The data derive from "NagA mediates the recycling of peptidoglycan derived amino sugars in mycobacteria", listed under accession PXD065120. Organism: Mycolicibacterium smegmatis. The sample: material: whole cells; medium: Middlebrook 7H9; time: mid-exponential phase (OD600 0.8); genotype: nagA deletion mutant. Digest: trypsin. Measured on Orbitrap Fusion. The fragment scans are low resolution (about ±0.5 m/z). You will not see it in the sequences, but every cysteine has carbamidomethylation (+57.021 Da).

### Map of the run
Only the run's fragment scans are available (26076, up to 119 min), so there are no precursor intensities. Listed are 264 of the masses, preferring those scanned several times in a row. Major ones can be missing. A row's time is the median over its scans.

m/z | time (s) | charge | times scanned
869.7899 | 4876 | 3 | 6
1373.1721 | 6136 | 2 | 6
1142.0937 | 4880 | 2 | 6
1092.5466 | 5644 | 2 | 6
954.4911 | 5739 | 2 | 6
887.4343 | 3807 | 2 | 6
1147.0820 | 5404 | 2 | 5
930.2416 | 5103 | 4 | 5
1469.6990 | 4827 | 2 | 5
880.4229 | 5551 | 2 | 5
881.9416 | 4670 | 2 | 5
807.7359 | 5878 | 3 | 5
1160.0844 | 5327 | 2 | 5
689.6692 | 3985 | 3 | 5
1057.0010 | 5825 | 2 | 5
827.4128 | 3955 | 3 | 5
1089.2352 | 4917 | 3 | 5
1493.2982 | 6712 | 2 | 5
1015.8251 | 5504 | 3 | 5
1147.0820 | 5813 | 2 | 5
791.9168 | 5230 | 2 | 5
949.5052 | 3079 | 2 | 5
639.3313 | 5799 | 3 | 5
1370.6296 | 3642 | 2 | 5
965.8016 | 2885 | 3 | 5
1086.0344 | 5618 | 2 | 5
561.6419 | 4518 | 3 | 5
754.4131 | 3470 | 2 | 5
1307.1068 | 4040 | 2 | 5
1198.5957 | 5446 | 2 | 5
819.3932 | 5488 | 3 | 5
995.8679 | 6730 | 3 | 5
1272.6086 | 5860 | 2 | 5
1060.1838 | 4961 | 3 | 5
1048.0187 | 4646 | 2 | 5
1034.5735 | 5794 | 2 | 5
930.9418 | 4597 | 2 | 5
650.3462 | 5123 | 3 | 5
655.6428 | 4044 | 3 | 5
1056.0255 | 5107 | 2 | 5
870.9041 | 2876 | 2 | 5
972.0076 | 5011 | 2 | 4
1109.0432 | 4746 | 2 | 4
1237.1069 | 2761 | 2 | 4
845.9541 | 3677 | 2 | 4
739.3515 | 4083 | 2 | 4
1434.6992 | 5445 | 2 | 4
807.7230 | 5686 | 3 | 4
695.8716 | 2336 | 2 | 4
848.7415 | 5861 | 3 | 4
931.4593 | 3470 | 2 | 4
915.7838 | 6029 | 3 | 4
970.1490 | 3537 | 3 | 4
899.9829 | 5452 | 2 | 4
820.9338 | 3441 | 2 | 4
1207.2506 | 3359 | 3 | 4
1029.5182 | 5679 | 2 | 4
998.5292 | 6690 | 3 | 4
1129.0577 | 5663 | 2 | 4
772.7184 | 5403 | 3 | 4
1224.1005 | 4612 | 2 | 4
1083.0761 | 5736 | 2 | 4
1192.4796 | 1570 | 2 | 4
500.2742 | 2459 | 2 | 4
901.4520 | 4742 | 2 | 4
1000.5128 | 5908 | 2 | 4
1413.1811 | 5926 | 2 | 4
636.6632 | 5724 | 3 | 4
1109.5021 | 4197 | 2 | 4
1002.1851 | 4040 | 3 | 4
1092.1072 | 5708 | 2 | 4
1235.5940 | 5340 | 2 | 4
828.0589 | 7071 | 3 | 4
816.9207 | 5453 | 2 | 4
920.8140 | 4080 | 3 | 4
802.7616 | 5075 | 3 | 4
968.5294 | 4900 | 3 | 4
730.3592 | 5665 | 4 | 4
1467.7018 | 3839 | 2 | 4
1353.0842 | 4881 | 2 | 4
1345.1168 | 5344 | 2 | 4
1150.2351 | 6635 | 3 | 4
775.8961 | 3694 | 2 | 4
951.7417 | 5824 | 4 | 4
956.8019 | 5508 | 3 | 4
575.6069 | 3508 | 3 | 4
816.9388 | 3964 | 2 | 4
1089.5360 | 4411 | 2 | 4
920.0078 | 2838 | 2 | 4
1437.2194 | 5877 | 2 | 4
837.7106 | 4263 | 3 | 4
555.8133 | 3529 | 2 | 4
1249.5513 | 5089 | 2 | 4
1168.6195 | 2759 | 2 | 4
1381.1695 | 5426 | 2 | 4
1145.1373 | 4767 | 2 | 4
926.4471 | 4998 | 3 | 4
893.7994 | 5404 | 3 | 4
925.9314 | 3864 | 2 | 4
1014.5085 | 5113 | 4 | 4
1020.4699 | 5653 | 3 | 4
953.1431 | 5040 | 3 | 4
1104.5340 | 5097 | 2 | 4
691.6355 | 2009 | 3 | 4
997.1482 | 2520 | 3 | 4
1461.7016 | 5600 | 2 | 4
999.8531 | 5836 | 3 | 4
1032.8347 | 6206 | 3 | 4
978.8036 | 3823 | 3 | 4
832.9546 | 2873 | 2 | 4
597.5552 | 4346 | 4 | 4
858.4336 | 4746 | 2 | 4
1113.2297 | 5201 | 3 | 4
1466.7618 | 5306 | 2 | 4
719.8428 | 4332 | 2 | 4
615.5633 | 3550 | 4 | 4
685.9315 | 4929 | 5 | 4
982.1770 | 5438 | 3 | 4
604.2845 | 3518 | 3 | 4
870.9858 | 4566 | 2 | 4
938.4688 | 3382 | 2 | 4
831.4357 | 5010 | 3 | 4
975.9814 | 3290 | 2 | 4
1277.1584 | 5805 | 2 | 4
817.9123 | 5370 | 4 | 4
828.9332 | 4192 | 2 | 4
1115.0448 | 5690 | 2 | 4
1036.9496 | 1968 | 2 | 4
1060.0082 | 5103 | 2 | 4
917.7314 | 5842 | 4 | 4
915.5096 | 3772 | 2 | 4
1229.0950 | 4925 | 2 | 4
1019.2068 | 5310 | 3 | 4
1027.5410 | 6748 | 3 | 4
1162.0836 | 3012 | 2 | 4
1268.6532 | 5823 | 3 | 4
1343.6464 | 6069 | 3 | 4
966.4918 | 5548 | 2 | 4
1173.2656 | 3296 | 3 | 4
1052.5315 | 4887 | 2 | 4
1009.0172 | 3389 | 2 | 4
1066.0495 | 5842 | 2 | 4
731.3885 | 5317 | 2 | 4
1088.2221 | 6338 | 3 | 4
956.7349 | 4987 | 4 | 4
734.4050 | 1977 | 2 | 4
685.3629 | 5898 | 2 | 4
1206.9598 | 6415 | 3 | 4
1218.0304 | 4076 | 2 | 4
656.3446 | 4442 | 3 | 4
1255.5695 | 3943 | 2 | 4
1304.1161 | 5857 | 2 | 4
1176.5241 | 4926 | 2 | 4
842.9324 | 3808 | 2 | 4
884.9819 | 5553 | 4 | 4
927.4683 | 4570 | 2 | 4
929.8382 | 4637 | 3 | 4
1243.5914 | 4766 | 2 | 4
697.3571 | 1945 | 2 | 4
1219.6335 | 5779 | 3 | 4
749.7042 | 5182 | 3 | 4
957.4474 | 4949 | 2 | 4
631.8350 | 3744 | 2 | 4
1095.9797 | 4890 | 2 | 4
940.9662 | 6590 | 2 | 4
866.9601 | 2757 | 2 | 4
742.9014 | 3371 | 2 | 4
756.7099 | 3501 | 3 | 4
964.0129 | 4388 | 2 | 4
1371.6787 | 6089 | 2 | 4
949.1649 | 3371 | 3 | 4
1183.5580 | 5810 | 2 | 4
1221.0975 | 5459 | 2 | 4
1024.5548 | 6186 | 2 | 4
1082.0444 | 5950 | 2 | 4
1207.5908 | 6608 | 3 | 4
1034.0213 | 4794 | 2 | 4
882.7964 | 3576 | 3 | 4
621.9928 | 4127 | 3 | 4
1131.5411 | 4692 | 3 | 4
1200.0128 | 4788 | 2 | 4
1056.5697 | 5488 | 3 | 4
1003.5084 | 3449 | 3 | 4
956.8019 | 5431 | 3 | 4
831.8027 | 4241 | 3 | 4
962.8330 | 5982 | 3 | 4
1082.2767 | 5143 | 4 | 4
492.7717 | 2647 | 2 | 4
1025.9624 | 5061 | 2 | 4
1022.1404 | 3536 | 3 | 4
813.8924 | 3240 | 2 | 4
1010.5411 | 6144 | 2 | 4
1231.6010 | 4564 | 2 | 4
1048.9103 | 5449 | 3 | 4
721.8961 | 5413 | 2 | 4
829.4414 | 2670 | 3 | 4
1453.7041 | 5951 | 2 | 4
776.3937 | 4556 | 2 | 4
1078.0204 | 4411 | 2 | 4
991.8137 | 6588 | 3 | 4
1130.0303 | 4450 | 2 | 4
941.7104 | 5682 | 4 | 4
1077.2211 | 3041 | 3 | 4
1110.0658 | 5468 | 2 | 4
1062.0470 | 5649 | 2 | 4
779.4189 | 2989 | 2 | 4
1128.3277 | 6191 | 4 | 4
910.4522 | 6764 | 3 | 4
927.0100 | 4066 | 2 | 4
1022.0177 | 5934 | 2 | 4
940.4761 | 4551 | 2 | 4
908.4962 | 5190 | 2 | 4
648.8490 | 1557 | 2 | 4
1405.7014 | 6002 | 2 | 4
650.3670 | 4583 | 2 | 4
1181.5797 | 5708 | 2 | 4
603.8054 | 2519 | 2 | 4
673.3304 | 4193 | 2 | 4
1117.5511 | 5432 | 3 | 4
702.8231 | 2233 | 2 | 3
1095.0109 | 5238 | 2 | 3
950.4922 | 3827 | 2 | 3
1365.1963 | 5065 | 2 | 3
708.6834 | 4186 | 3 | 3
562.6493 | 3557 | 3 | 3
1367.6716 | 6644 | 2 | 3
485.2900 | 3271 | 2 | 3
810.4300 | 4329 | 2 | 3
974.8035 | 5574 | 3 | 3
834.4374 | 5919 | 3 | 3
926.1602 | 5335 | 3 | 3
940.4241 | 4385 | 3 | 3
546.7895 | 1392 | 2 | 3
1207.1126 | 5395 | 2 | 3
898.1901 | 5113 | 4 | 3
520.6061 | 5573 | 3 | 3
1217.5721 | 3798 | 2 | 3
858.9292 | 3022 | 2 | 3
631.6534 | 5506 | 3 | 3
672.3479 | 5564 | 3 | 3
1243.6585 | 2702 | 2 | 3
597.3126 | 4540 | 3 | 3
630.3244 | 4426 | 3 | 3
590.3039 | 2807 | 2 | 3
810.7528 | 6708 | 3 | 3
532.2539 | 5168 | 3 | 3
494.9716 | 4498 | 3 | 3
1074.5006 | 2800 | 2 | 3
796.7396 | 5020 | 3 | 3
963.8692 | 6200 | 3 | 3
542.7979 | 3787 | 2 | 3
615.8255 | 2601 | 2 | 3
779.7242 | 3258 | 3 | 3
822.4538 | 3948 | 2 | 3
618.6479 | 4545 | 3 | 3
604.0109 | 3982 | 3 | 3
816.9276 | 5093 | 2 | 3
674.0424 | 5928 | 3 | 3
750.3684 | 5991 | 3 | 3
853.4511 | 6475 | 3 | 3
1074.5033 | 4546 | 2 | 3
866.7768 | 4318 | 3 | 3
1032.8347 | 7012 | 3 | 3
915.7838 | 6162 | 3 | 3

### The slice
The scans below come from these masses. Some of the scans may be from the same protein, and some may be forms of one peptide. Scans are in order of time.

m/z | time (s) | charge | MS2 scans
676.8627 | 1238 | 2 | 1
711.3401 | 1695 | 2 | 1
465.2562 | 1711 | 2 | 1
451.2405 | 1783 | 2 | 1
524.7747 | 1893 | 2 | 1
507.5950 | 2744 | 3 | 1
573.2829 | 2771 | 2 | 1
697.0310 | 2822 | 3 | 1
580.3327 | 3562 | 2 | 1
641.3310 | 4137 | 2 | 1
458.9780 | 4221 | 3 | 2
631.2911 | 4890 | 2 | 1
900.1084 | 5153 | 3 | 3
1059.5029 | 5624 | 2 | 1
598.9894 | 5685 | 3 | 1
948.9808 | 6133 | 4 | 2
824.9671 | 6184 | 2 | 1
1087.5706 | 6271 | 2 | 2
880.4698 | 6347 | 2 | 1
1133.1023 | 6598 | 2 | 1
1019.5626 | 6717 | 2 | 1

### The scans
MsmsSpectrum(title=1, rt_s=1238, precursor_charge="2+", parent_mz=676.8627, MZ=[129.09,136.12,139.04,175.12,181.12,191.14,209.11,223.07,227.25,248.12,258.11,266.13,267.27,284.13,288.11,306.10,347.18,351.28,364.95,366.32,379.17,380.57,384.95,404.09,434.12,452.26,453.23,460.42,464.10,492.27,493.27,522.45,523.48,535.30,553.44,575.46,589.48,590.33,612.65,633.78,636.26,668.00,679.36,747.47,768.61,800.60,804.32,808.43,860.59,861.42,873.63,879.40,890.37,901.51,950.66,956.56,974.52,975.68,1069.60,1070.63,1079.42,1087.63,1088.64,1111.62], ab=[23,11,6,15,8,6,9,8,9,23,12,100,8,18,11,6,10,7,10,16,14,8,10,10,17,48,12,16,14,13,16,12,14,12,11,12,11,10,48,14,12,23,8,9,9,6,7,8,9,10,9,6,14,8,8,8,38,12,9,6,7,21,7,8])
Assignment: GAHINLSAHPAHK
Assignment confidence: very strong, 99%
Not ruled out: nothing close
Source protein: RecBCD enzyme subunit RecC (recC, A0QS30)
Peak annotations:
ion	m/z
b2	129.09
b3-H2O	248.12
b3	266.13
y2	284.13
a4	351.28
b4	379.17
y4	452.26
y4 iso1	453.23
b5	493.27
b11(2+) or y10-H2O(2+)	535.30
y11(2+)	612.65
precursor-H2O(2+)	668.00
y7	747.47
y8	860.59
b9	901.51
y9-H2O	956.56
y9	974.52
y9 iso1	975.68
b11	1069.60
y10	1087.63
y10 iso1	1088.64

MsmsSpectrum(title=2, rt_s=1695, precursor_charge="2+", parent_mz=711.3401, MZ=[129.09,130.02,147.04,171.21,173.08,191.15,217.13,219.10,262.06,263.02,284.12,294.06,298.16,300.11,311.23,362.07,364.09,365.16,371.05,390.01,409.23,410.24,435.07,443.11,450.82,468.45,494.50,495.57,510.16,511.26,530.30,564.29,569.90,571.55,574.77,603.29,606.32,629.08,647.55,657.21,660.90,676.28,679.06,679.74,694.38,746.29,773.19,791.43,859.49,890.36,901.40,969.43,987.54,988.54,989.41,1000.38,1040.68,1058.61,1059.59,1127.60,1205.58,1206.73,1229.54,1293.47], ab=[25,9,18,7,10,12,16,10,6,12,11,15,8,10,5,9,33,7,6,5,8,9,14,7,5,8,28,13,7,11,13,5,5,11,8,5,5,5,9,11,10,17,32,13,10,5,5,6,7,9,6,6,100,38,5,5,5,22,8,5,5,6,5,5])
Assignment: TDM[Oxidation]APVDRPEFK
Assignment confidence: very strong, 99%
Not ruled out: nothing close
Source protein: Sorbitol utilization protein SOU2 (MSMEG_3604, A0QYB9)
Peak annotations:
ion	m/z
y1-H2O	129.09
y1	147.04
b2	217.13
y2	294.06
b3	364.09
b3 iso1	365.16
b4	435.07
y8(2+)	494.50
y11(2+)	660.90
y5	676.28
b7	746.29
y6	791.43
y7	890.36
y8-H2O	969.43
y8	987.54
y8 iso1	988.54
y9-H2O	1040.68
y9	1058.61
y9 iso1	1059.59
y10	1205.58

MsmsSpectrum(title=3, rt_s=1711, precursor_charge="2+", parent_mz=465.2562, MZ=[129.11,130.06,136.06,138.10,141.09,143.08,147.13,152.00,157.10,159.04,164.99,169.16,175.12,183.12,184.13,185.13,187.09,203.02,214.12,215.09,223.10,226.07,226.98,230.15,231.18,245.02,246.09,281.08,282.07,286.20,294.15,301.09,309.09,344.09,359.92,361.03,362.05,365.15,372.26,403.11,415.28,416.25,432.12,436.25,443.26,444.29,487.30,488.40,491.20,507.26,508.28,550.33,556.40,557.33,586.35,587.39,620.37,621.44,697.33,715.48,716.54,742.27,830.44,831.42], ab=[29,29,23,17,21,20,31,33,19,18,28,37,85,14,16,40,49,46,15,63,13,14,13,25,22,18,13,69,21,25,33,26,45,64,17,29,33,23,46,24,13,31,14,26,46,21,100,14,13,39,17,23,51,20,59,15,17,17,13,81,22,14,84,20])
Assignment: VDEVALQR
Assignment confidence: very strong, 99%
Not ruled out: nothing close
Source protein: DNA ligase A (ligA, A0QUW7)
Peak annotations:
ion	m/z
y1-H2O	157.10
y1	175.12
a2	187.09
b2	215.09
y2-NH3	286.20
y5(2+)	294.15
b3	344.09
y3	416.25
b4	443.26
y4	487.30
y4 iso1	488.40
y5	586.35
y5 iso1	587.39
y6	715.48
y6 iso1	716.54
y7	830.44
y7 iso1	831.42

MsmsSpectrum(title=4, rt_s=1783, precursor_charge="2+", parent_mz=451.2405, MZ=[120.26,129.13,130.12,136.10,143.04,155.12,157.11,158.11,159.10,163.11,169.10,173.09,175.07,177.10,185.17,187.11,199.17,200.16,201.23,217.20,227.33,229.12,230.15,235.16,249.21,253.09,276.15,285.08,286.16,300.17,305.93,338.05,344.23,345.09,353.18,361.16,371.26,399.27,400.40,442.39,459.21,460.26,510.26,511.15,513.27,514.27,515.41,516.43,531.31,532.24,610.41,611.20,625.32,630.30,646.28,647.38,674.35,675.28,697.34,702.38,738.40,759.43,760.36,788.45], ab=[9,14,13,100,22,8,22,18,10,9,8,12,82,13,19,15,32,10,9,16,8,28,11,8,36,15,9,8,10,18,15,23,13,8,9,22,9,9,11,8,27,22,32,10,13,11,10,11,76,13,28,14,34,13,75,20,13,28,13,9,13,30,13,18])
Assignment: AALDAVADR
Assignment confidence: very strong, 99%
Not ruled out: nothing close
Source protein: Thioesterase superfamily (MSMEI_3454, I7G326)
Peak annotations:
ion	m/z
b2	143.04
y1-H2O	157.11
y1	175.07
b4-H2O	353.18
y3	361.16
b4	371.26
precursor-H2O(2+)	442.39
y4	460.26
y5-H2O or a6	513.27
y5	531.31
y5 iso1	532.24
y6	646.28
y6 iso1	647.38
y7	759.43
y7 iso1	760.36

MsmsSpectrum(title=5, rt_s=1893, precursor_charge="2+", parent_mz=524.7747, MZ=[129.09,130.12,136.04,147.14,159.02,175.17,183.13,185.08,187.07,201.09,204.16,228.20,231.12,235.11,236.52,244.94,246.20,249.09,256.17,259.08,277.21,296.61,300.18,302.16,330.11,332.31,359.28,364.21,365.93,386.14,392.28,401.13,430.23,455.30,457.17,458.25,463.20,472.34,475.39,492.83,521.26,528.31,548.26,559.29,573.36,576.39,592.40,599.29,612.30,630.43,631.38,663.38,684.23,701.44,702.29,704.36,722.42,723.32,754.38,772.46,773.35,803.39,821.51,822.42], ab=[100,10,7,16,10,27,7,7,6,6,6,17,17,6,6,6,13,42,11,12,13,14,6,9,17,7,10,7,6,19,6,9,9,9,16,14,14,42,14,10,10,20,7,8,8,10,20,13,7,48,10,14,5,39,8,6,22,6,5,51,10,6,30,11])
Assignment: EFAAGTPVTR
Assignment confidence: very strong, 99%
Not ruled out: nothing close
Source protein: Oxidoreductase, FAD-linked (MSMEI_0438, I7G395)
Peak annotations:
ion	m/z
y1	175.17
a2	249.09
b2-H2O	259.08
b2	277.21
b3-H2O	330.11
b4-H2O	401.13
y4-NH3	455.30
y4	472.34
b6-H2O	559.29
y5	573.36
y6-H2O	612.30
y6	630.43
y6 iso1	631.38
y7	701.44
y7 iso1	702.29
y8-H2O	754.38
y8	772.46

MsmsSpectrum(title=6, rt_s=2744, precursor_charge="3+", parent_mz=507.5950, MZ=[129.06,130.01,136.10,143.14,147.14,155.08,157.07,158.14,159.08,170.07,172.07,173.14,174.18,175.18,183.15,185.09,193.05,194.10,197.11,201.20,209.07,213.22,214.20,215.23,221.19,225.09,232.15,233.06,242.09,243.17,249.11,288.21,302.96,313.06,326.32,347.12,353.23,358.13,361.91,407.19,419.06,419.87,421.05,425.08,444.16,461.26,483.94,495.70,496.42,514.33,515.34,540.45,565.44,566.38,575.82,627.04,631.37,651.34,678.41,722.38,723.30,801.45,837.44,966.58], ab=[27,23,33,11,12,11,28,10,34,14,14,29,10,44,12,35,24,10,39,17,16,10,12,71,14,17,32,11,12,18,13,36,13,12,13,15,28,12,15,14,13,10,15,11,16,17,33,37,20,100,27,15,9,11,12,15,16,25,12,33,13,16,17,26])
Assignment: ELQALEDAHPELR
Assignment confidence: very strong, 99%
Not ruled out: nothing close
Source protein: DNA ligase A (ligA, A0QUW7)
Peak annotations:
ion	m/z
y1	175.18
a2	215.23
b2	243.17
y2	288.21
y5(2+)	326.32
y6(2+)	361.91
y8(2+)	483.94
y4	514.33
y4 iso1	515.34
y9(2+)	540.45
y10(2+)	575.82
y5	651.34
y6	722.38
y6 iso1	723.30
y7	837.44
y8	966.58

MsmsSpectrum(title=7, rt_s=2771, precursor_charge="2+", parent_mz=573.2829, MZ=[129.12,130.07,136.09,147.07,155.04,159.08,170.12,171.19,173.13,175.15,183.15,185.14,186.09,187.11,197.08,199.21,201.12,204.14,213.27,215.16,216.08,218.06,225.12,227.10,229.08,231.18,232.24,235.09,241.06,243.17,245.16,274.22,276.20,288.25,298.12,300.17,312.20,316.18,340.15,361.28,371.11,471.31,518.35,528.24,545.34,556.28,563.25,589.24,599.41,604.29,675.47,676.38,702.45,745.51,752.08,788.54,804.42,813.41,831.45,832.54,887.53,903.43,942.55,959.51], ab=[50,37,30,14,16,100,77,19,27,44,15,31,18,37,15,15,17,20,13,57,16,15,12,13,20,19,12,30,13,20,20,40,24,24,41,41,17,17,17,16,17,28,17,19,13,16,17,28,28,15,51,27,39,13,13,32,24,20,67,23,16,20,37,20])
Assignment: WQELADEVR
Assignment confidence: very strong, 99%
Not ruled out: nothing close
Source protein: DNA ligase A (ligA, A0QUW7)
Peak annotations:
ion	m/z
y1	175.15
y2	274.22
b2-NH3	298.12
y4	518.35
y5	589.24
y6	702.45
y7-H2O	813.41
y7	831.45
y7 iso1	832.54
y8	959.51

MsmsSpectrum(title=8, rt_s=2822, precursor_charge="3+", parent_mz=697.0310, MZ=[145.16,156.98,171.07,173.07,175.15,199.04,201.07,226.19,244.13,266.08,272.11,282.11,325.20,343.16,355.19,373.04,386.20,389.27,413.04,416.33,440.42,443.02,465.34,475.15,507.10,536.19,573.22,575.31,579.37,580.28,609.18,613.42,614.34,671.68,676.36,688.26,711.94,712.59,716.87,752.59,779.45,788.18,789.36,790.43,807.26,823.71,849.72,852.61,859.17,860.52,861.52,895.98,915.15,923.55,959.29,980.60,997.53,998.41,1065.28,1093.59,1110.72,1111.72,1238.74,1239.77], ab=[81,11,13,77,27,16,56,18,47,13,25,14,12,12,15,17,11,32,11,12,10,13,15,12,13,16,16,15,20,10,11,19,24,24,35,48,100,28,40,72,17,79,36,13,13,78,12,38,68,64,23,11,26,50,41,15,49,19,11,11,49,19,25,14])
Assignment: TAAEAAAAGHQLHAITADITR
Assignment confidence: very strong, 99%
Not ruled out: nothing close
Source protein: Sorbitol utilization protein SOU2 (MSMEG_3604, A0QYB9)
Peak annotations:
ion	m/z
a2	145.16
b2	173.07
y1	175.15
b3-H2O	226.19
b3	244.13
b4-H2O	355.19
b4	373.04
y3	389.27
y17(3+)	573.22
y5	575.31
y6	676.36
y12(2+)	688.26
y13(2+)	716.87
y14(2+)	752.59
y15(2+)	788.18
y16(2+)	823.71
y17(2+)	859.17
y8	860.52
y8 iso1	861.52
y18(2+)	923.55
y19(2+)	959.29
y9	997.53
y9 iso1	998.41
y10-NH3	1093.59
y10	1110.72
y10 iso1	1111.72
y11	1238.74
y11 iso1	1239.77

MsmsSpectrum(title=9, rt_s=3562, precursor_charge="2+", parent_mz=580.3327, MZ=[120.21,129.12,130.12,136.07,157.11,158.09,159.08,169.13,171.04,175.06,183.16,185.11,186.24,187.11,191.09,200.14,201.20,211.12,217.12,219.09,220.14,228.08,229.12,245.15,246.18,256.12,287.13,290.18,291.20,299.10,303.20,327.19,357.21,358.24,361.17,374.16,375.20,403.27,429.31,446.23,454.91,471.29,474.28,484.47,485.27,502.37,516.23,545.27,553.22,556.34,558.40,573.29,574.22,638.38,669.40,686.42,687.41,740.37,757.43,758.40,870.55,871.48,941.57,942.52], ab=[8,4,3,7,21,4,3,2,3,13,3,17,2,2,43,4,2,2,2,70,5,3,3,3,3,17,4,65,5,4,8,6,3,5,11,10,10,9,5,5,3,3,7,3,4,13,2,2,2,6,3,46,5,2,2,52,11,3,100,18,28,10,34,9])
Assignment: AFAIALAQAGAR
Assignment confidence: very strong, 99%
Not ruled out: nothing close
Source protein: Sorbitol utilization protein SOU2 (MSMEG_3604, A0QYB9)
Peak annotations:
ion	m/z
immonium F	120.21
y1-H2O	157.11
y1	175.06
a2	191.09
b2	219.09
y2-H2O	228.08
y2-NH3	229.12
y2	246.18
y6(2+)	287.13
b3	290.18
y3	303.20
y4-NH3	357.21
y4	374.16
b4	403.27
a5	446.23
y10(2+)	471.29
b5	474.28
y5-NH3	485.27
y5	502.37
y6-NH3	556.34
y6	573.29
y6 iso1	574.22
y7-NH3	669.40
y7	686.42
y7 iso1	687.41
y8-NH3	740.37
y8	757.43
y8 iso1	758.40
y9	870.55
y9 iso1	871.48
y10	941.57
y10 iso1	942.52

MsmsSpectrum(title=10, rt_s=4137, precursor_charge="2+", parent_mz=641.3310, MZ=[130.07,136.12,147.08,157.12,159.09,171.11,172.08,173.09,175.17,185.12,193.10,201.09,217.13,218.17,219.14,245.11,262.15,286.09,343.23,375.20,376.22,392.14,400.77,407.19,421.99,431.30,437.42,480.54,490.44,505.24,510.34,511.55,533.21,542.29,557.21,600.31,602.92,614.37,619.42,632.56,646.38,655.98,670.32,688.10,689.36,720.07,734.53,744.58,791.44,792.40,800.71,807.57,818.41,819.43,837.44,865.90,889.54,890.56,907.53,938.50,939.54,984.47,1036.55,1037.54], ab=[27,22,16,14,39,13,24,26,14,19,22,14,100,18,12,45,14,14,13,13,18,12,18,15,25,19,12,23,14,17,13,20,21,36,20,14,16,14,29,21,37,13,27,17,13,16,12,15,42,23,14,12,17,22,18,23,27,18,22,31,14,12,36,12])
Assignment: VTPFAYMEPVK
Assignment confidence: strong, 85%
Not ruled out: MLFAEALETQK isolated at M+1 - very weak, 10%
Source protein: DNA ligase A (ligA, A0QUW7)
Peak annotations (best match):
ion	m/z
y1-NH3	130.07
immonium Y	136.12
y1	147.08
a2	173.09
b2	201.09
y3	343.23
precursor-H2O(2+)	632.56
y7-H2O	819.43
y7	837.44
y8	984.47
b9	1036.55
b9 iso1	1037.54

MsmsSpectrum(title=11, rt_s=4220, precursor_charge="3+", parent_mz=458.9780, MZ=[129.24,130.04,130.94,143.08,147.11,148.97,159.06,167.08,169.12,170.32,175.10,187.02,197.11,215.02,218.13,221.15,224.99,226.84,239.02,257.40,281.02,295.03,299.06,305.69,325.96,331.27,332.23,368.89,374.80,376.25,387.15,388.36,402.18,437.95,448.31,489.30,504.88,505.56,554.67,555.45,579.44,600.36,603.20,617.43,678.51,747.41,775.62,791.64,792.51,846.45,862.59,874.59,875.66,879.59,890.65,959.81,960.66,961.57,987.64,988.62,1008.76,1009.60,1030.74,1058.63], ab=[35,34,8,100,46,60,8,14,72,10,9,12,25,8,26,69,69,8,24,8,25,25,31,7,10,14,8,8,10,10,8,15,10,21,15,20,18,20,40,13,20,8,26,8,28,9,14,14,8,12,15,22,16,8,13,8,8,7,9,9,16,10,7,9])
Assignment: GIPVILRPVVLAK
Assignment confidence: very strong, 99%
Not ruled out: nothing close
Source protein: UDP-N-acetylmuramate--L-alanine ligase (murC, A0R015)
Peak annotations:
ion	m/z
y1-H2O	129.24
a2	143.08
y1	147.11
y2	218.13
y3	331.27
y8(2+)	448.31
y9(2+)	504.88
y10(2+)	554.67
b11(2+)	579.44
y11(2+)	603.20
b8	846.45
y9	1008.76
y9 iso1	1009.60

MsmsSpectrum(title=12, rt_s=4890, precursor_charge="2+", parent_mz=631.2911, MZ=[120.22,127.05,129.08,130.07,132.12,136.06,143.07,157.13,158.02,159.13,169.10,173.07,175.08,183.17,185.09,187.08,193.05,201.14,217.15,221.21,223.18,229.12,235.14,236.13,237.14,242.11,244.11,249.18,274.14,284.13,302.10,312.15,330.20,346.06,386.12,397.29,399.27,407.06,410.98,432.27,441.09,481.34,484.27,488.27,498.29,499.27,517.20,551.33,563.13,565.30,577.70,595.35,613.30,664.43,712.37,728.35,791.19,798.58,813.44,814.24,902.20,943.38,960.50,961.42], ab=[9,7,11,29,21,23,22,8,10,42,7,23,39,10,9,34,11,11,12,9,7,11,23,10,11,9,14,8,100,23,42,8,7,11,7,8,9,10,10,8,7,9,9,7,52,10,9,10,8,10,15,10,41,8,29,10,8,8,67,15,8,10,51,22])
Assignment: DWFTVDWHR
Assignment confidence: very strong, 99%
Not ruled out: nothing close
Source protein: DNA ligase A (ligA, A0QUW7)
Peak annotations:
ion	m/z
immonium F	120.22
y1-H2O	157.13
immonium W	159.13
y1	175.08
a2	274.14
b2-H2O	284.13
b2	302.10
y2	312.15
y3	498.29
y3 iso1	499.27
y4	613.30
y5	712.37
y6	813.44
y6 iso1	814.24
y7	960.50
y7 iso1	961.42

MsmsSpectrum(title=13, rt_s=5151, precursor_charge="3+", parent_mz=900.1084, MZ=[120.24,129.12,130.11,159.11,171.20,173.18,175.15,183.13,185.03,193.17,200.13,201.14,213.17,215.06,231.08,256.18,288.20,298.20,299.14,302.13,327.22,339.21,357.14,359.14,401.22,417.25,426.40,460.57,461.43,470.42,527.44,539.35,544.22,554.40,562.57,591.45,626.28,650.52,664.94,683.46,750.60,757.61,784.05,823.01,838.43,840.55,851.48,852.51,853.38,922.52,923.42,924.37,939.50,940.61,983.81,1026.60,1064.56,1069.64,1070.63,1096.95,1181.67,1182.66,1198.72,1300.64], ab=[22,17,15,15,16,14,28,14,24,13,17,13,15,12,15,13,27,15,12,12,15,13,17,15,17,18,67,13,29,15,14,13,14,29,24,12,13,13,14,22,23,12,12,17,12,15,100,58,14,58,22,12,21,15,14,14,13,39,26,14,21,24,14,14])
Assignment: TPDSPTQLVGGAGFATEFAPAEHLER
Assignment confidence: very strong, 99%
Not ruled out: nothing close
Source protein: DNA ligase A (ligA, A0QUW7)
Peak annotations:
ion	m/z
immonium F	120.24
a2	171.20
y1	175.15
b4	401.22
y3	417.25
y7(2+)	426.40
y4	554.40
b13(2+)	591.45
y11(2+)	650.52
b14(2+)	664.94
y5	683.46
b8	840.55
y7	851.48
y7 iso1	852.51
y8	922.52
y8 iso1	923.42
b9	939.50
b9 iso1	940.61
y9	1069.64
y9 iso1	1070.63
b13	1181.67
y10	1198.72

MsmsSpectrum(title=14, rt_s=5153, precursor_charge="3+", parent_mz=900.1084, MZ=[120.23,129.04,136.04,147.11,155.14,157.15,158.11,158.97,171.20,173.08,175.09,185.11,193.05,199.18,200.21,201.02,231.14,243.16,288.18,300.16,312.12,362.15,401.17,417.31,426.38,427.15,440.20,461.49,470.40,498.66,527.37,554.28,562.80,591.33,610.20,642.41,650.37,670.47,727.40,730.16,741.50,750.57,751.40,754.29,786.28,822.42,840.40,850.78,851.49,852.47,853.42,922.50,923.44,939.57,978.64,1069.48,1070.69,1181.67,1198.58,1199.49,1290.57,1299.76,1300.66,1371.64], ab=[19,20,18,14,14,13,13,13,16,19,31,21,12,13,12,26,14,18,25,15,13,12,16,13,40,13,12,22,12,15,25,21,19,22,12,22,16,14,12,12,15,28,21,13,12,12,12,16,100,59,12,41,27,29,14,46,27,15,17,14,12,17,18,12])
The same precursor as scan 13 and at about the same time. The peaks in common include scan 13's y3, y4, y7, y7(2+), y8, y9, y10 and y11(2+).
Assignment: TPDSPTQLVGGAGFATEFAPAEHLER
Assignment confidence: very strong, 99%
Not ruled out: nothing close
Source protein: DNA ligase A (ligA, A0QUW7)
Peak annotations:
ion	m/z
immonium F	120.23
y1-H2O	157.15
y1-NH3	158.11
a2	171.20
y1	175.09
b2	199.18
b4	401.17
y3	417.31
y7(2+)	426.38
y4	554.28
b13(2+)	591.33
y11(2+)	650.37
b7	727.40
y6	754.29
b8-H2O	822.42
b8	840.40
y7	851.49
y7 iso1	852.47
y8	922.50
y8 iso1	923.44
b9	939.57
y9	1069.48
b13	1181.67
y10	1198.58
y10 iso1	1199.49

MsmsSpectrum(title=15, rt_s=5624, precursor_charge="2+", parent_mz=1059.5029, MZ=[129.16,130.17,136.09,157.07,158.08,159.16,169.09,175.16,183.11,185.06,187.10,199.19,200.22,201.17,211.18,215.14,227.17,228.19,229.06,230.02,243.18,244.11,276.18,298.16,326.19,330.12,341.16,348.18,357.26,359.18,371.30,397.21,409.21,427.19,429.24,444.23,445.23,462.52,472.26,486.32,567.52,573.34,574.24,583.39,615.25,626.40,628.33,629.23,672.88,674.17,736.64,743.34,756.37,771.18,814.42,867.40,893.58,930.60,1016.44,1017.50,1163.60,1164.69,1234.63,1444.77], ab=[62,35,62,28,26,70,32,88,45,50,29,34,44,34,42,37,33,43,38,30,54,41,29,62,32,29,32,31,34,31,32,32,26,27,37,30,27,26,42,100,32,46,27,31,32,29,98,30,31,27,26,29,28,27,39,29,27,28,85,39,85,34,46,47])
Assignment: DSLENDPLAFSDADAAPLTR
Assignment confidence: very strong, 99%
Not ruled out: nothing close
Source protein: Serine aminopeptidase S33 domain-containing protein (MSMEG_6029, A0R515)
Peak annotations:
ion	m/z
y1-H2O	157.07
y1	175.16
b2-H2O	185.06
y2	276.18
b3-H2O	298.16
b4-H2O	427.19
b4	445.23
y4	486.32
y6	628.33
y6 iso1	629.23
b6	674.17
y7 or a7	743.34
b7 or y15-H2O(2+)	771.18
y8	814.42
b8-NH3	867.40
y10	1016.44
y10 iso1	1017.50
y11	1163.60
y11 iso1	1164.69
y12	1234.63
y14	1444.77

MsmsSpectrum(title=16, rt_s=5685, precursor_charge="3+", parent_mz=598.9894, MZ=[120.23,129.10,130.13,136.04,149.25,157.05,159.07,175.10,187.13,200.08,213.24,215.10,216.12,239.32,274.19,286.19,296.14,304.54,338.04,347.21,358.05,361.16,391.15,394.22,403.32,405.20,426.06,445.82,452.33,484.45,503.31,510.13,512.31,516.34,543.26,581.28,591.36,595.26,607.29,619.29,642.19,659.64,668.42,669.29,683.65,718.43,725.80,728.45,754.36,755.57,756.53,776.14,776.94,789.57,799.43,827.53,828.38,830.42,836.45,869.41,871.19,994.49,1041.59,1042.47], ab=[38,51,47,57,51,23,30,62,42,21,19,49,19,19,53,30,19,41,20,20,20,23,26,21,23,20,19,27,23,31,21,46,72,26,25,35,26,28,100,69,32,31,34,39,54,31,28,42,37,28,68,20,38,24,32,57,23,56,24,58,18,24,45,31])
Assignment: RLELPFAVDFPATYR
Assignment confidence: very strong, 99%
Not ruled out: nothing close
Source protein: Anthranilate synthase component I (MSMEG_4524, A0R0V8)
Peak annotations:
ion	m/z
immonium F	120.23
a1	129.10
immonium Y	136.04
y1-H2O	157.05
y1	175.10
b3(2+)	200.08
y2	338.04
b7-H2O(2+)	405.20
y4	510.13
b4	512.31
b5-H2O	591.36
b10(2+)	595.26
y5	607.29
y11(2+)	642.19
y6	754.36
b6	756.53
b7	827.53
b7 iso1	828.38
y7	869.41
b9	1041.59
b9 iso1	1042.47

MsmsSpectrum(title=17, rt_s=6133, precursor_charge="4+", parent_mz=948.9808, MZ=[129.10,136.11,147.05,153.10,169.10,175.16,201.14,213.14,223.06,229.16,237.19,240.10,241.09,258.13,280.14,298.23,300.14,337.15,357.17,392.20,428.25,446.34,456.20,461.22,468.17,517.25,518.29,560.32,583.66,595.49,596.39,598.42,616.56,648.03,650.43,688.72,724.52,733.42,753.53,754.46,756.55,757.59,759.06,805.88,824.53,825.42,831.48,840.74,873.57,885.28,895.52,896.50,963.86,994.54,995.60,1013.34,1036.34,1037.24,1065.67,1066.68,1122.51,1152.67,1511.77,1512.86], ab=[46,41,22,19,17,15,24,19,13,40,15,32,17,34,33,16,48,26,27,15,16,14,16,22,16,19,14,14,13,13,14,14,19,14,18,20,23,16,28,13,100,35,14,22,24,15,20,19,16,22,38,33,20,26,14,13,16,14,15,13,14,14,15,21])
Assignment: EQPMAGVSGATVADHVTAPVTYVPDFSAVAAHVASIAR
Assignment confidence: strong, 90%
Not ruled out: nothing close
Source protein: UDP-N-acetylmuramate--L-alanine ligase (murC, A0R015)
Peak annotations:
ion	m/z
immonium Y	136.11
y1	175.16
y2-NH3	229.16
b2-H2O	240.10
b2	258.13
b3-H2O	337.15
y4-H2O	428.25
y4	446.34
b4-H2O	468.17
y5	517.25
y6-H2O	598.42
y13(2+)	650.43
y7	753.53
y7 iso1	754.46
y15(2+)	756.55
y8	824.53
y8 iso1	825.42
y9	895.52
y10	994.54
y10 iso1	995.60
y20(2+)	1036.34
y11	1065.67
y22(2+)	1122.51
y12	1152.67
y15 or b31-H2O(2+)	1511.77

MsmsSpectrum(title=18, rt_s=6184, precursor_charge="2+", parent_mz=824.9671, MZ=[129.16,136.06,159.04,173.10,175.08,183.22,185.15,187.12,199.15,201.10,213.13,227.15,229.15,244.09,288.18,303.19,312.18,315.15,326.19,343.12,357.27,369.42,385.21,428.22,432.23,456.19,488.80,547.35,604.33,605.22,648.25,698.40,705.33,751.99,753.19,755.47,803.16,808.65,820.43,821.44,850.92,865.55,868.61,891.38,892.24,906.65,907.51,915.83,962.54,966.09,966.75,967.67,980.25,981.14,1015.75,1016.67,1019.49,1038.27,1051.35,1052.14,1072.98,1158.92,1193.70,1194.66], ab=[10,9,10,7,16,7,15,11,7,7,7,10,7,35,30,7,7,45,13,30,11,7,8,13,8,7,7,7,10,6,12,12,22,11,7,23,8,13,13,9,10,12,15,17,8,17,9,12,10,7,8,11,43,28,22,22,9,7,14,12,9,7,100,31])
Assignment: AGDVIPEVLGPVVDLR
Assignment confidence: very strong, 99%
Not ruled out: nothing close
Source protein: DNA ligase A (ligA, A0QUW7)
Peak annotations:
ion	m/z
b2	129.16
y1	175.08
b3	244.09
y2	288.18
a4	315.15
b4	343.12
y3-H2O	385.21
a5	428.22
b5	456.19
y6	698.40
y7	755.47
y8	868.61
y9	967.67
y11	1193.70
y11 iso1	1194.66

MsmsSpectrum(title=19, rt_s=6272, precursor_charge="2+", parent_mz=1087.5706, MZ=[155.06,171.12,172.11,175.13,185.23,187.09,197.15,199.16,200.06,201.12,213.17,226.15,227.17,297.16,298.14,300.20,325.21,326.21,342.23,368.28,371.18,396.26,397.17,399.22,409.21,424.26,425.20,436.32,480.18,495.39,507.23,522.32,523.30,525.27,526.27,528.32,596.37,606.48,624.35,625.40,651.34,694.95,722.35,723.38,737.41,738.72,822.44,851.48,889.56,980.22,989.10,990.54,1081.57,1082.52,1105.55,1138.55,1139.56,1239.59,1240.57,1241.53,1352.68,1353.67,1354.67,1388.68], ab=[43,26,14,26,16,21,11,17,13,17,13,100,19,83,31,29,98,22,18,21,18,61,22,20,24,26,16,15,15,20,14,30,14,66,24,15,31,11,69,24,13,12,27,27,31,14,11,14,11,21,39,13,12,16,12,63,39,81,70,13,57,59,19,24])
Assignment: VVPGAVAEVITGTEEAELSFR
Assignment confidence: very strong, 99%
Not ruled out: nothing close
Source protein: Exopolyphosphatase 2 (MSMEG_5413, A0R3B6)
Peak annotations:
ion	m/z
a2	171.12
y1	175.13
b2	199.16
a4	325.21
a5	396.26
y3	409.21
b5	424.26
a6	495.39
y4	522.32
b6	523.30
y5	651.34
y6	722.35
b8	723.38
b9	822.44
y7	851.48
y9	1081.57
y10	1138.55
y10 iso1	1139.56
y11	1239.59
y11 iso1	1240.57
y12	1352.68
y12 iso1	1353.67

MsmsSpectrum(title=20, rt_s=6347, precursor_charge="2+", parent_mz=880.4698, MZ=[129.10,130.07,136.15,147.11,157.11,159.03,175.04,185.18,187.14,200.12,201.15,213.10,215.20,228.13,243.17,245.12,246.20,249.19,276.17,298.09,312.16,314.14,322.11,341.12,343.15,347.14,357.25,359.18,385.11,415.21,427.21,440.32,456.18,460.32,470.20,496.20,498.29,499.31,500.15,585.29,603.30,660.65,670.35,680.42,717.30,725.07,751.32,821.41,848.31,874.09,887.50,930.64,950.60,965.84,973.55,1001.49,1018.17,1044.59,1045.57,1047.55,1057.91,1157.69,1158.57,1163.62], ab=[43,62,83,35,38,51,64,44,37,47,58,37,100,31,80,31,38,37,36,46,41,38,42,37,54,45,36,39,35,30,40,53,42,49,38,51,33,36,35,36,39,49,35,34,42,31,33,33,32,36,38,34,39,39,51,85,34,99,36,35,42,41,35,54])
Assignment: IEDSSALAEALTVLAEK
Assignment confidence: very strong, 99%
Not ruled out: nothing close
Source protein: Serine aminopeptidase S33 domain-containing protein (MSMEG_6029, A0R515)
Peak annotations:
ion	m/z
y1-H2O	129.10
y1	147.11
a2	215.20
b2	243.17
y2	276.17
y3	347.14
b4-H2O	427.21
y4	460.32
b6-H2O	585.29
b6	603.30
y9	973.55
y10	1044.59
y10 iso1	1045.57
y11	1157.69
y11 iso1	1158.57

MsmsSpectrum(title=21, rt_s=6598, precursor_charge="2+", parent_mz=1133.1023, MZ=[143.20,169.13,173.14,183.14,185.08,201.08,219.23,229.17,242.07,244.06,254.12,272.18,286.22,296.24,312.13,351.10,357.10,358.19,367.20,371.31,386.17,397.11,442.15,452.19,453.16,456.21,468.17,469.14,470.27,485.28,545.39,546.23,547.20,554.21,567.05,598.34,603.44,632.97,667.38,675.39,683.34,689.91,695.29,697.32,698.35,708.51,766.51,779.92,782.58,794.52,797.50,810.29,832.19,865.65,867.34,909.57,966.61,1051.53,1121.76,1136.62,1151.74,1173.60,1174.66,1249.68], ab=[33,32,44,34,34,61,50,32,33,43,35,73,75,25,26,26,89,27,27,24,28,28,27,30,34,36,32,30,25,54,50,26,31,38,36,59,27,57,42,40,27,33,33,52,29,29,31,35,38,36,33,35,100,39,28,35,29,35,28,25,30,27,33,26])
Assignment: AGIDQLVVSEHDILDGIALSIS
Assignment confidence: strong, 90%
Not ruled out: nothing close
Source protein: Exopolyphosphatase 2 (MSMEG_5413, A0R3B6)
Peak annotations:
ion	m/z
y2	219.23
b3	242.07
b4	357.10
b4 iso1	358.19
b5-NH3	468.17
b5	485.28
b6	598.34
y6	603.44
b7	697.32
b7 iso1	698.35

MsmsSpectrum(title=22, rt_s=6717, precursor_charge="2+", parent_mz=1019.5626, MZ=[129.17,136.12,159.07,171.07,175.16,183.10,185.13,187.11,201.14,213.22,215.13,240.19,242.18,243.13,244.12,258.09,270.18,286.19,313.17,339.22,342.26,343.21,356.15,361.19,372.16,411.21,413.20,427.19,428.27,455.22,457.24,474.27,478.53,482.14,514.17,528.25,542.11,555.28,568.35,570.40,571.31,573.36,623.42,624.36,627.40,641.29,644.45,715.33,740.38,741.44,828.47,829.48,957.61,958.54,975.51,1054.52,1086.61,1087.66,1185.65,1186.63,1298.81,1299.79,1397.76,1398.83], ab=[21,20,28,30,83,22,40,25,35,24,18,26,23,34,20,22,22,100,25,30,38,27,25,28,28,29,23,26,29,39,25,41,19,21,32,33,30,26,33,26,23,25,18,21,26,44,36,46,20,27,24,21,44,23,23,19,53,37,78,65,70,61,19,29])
Assignment: ADVIGGGAVIVEELAAVLADR
Assignment confidence: very strong, 99%
Not ruled out: nothing close
Source protein: Exopolyphosphatase 2 (MSMEG_5413, A0R3B6)
Peak annotations:
ion	m/z
a2	159.07
y1	175.16
b2	187.11
a3	258.09
b3	286.19
y3	361.19
a5	428.27
y4-NH3	457.24
y4	474.27
y5-H2O	555.28
b7	570.40
y5	573.36
b8-H2O	623.42
b8-NH3	624.36
y6-NH3	627.40
b8	641.29
y6	644.45
y7	715.33
b9	740.38
y8	828.47
y9	957.61
y9 iso1	958.54
y10	1086.61
y10 iso1	1087.66
y11	1185.65
y11 iso1	1186.63
y12	1298.81
y12 iso1	1299.79
y13	1397.76

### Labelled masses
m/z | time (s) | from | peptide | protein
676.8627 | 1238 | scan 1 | GAHINLSAHPAHK | recC
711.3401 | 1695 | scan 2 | TDM[Oxidation]APVDRPEFK | Sorbitol utilization protein SOU2 (A0QYB9)
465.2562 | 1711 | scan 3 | VDEVALQR | ligA
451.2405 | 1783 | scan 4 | AALDAVADR | Thioesterase superfamily (I7G326)
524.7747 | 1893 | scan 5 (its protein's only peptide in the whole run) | EFAAGTPVTR | Oxidoreductase, FAD-linked (I7G395) (rests on one peptide)
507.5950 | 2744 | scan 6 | ELQALEDAHPELR | ligA
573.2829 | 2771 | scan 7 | WQELADEVR | ligA
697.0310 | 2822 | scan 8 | TAAEAAAAGHQLHAITADITR | Sorbitol utilization protein SOU2 (A0QYB9)
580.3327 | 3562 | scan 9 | AFAIALAQAGAR | Sorbitol utilization protein SOU2 (A0QYB9)
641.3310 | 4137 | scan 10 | VTPFAYMEPVK | ligA
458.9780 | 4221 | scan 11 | GIPVILRPVVLAK | murC
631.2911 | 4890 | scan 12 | DWFTVDWHR | ligA
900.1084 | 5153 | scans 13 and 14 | TPDSPTQLVGGAGFATEFAPAEHLER | ligA
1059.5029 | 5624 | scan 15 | DSLENDPLAFSDADAAPLTR | Serine aminopeptidase S33 domain-containing protein (A0R515)
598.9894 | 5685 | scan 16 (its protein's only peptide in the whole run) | RLELPFAVDFPATYR | Anthranilate synthase component I (A0R0V8) (rests on one peptide)
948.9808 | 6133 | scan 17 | EQPMAGVSGATVADHVTAPVTYVPDFSAVAAHVASIAR | murC
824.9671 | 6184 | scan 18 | AGDVIPEVLGPVVDLR | ligA
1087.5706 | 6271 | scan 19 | VVPGAVAEVITGTEEAELSFR | Exopolyphosphatase 2 (A0R3B6)
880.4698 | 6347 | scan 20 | IEDSSALAEALTVLAEK | Serine aminopeptidase S33 domain-containing protein (A0R515)
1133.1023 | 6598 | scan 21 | AGIDQLVVSEHDILDGIALSIS | Exopolyphosphatase 2 (A0R3B6)
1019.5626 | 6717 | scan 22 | ADVIGGGAVIVEELAAVLADR | Exopolyphosphatase 2 (A0R3B6)

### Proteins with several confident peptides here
- Scans 2, 8 and 9: 3 peptides of Sorbitol utilization protein SOU2 (MSMEG_3604, A0QYB9). These scans cover residues 26-37, 51-71 and 197-208 of its 255 residues.
- Scans 3, 6, 7, 10, 12, 13, 14 and 18: 7 peptides of DNA ligase A (ligA, A0QUW7). These scans cover residues 25-33, 58-96, 309-316, 355-365, 398-413 and 587-595 of its 701 residues.
- Scans 11 and 17: 2 peptides of UDP-N-acetylmuramate--L-alanine ligase (murC, A0R015). These scans cover residues 98-110 and 407-444 of its 482 residues.
- Scans 15 and 20: 2 peptides of Serine aminopeptidase S33 domain-containing protein (MSMEG_6029, A0R515). These scans cover residues 100-116 and 184-203 of its 283 residues.
- Scans 19, 21 and 22: 3 peptides of Exopolyphosphatase 2 (MSMEG_5413, A0R3B6). These scans cover residues 107-127 and 274-316 of its 316 residues.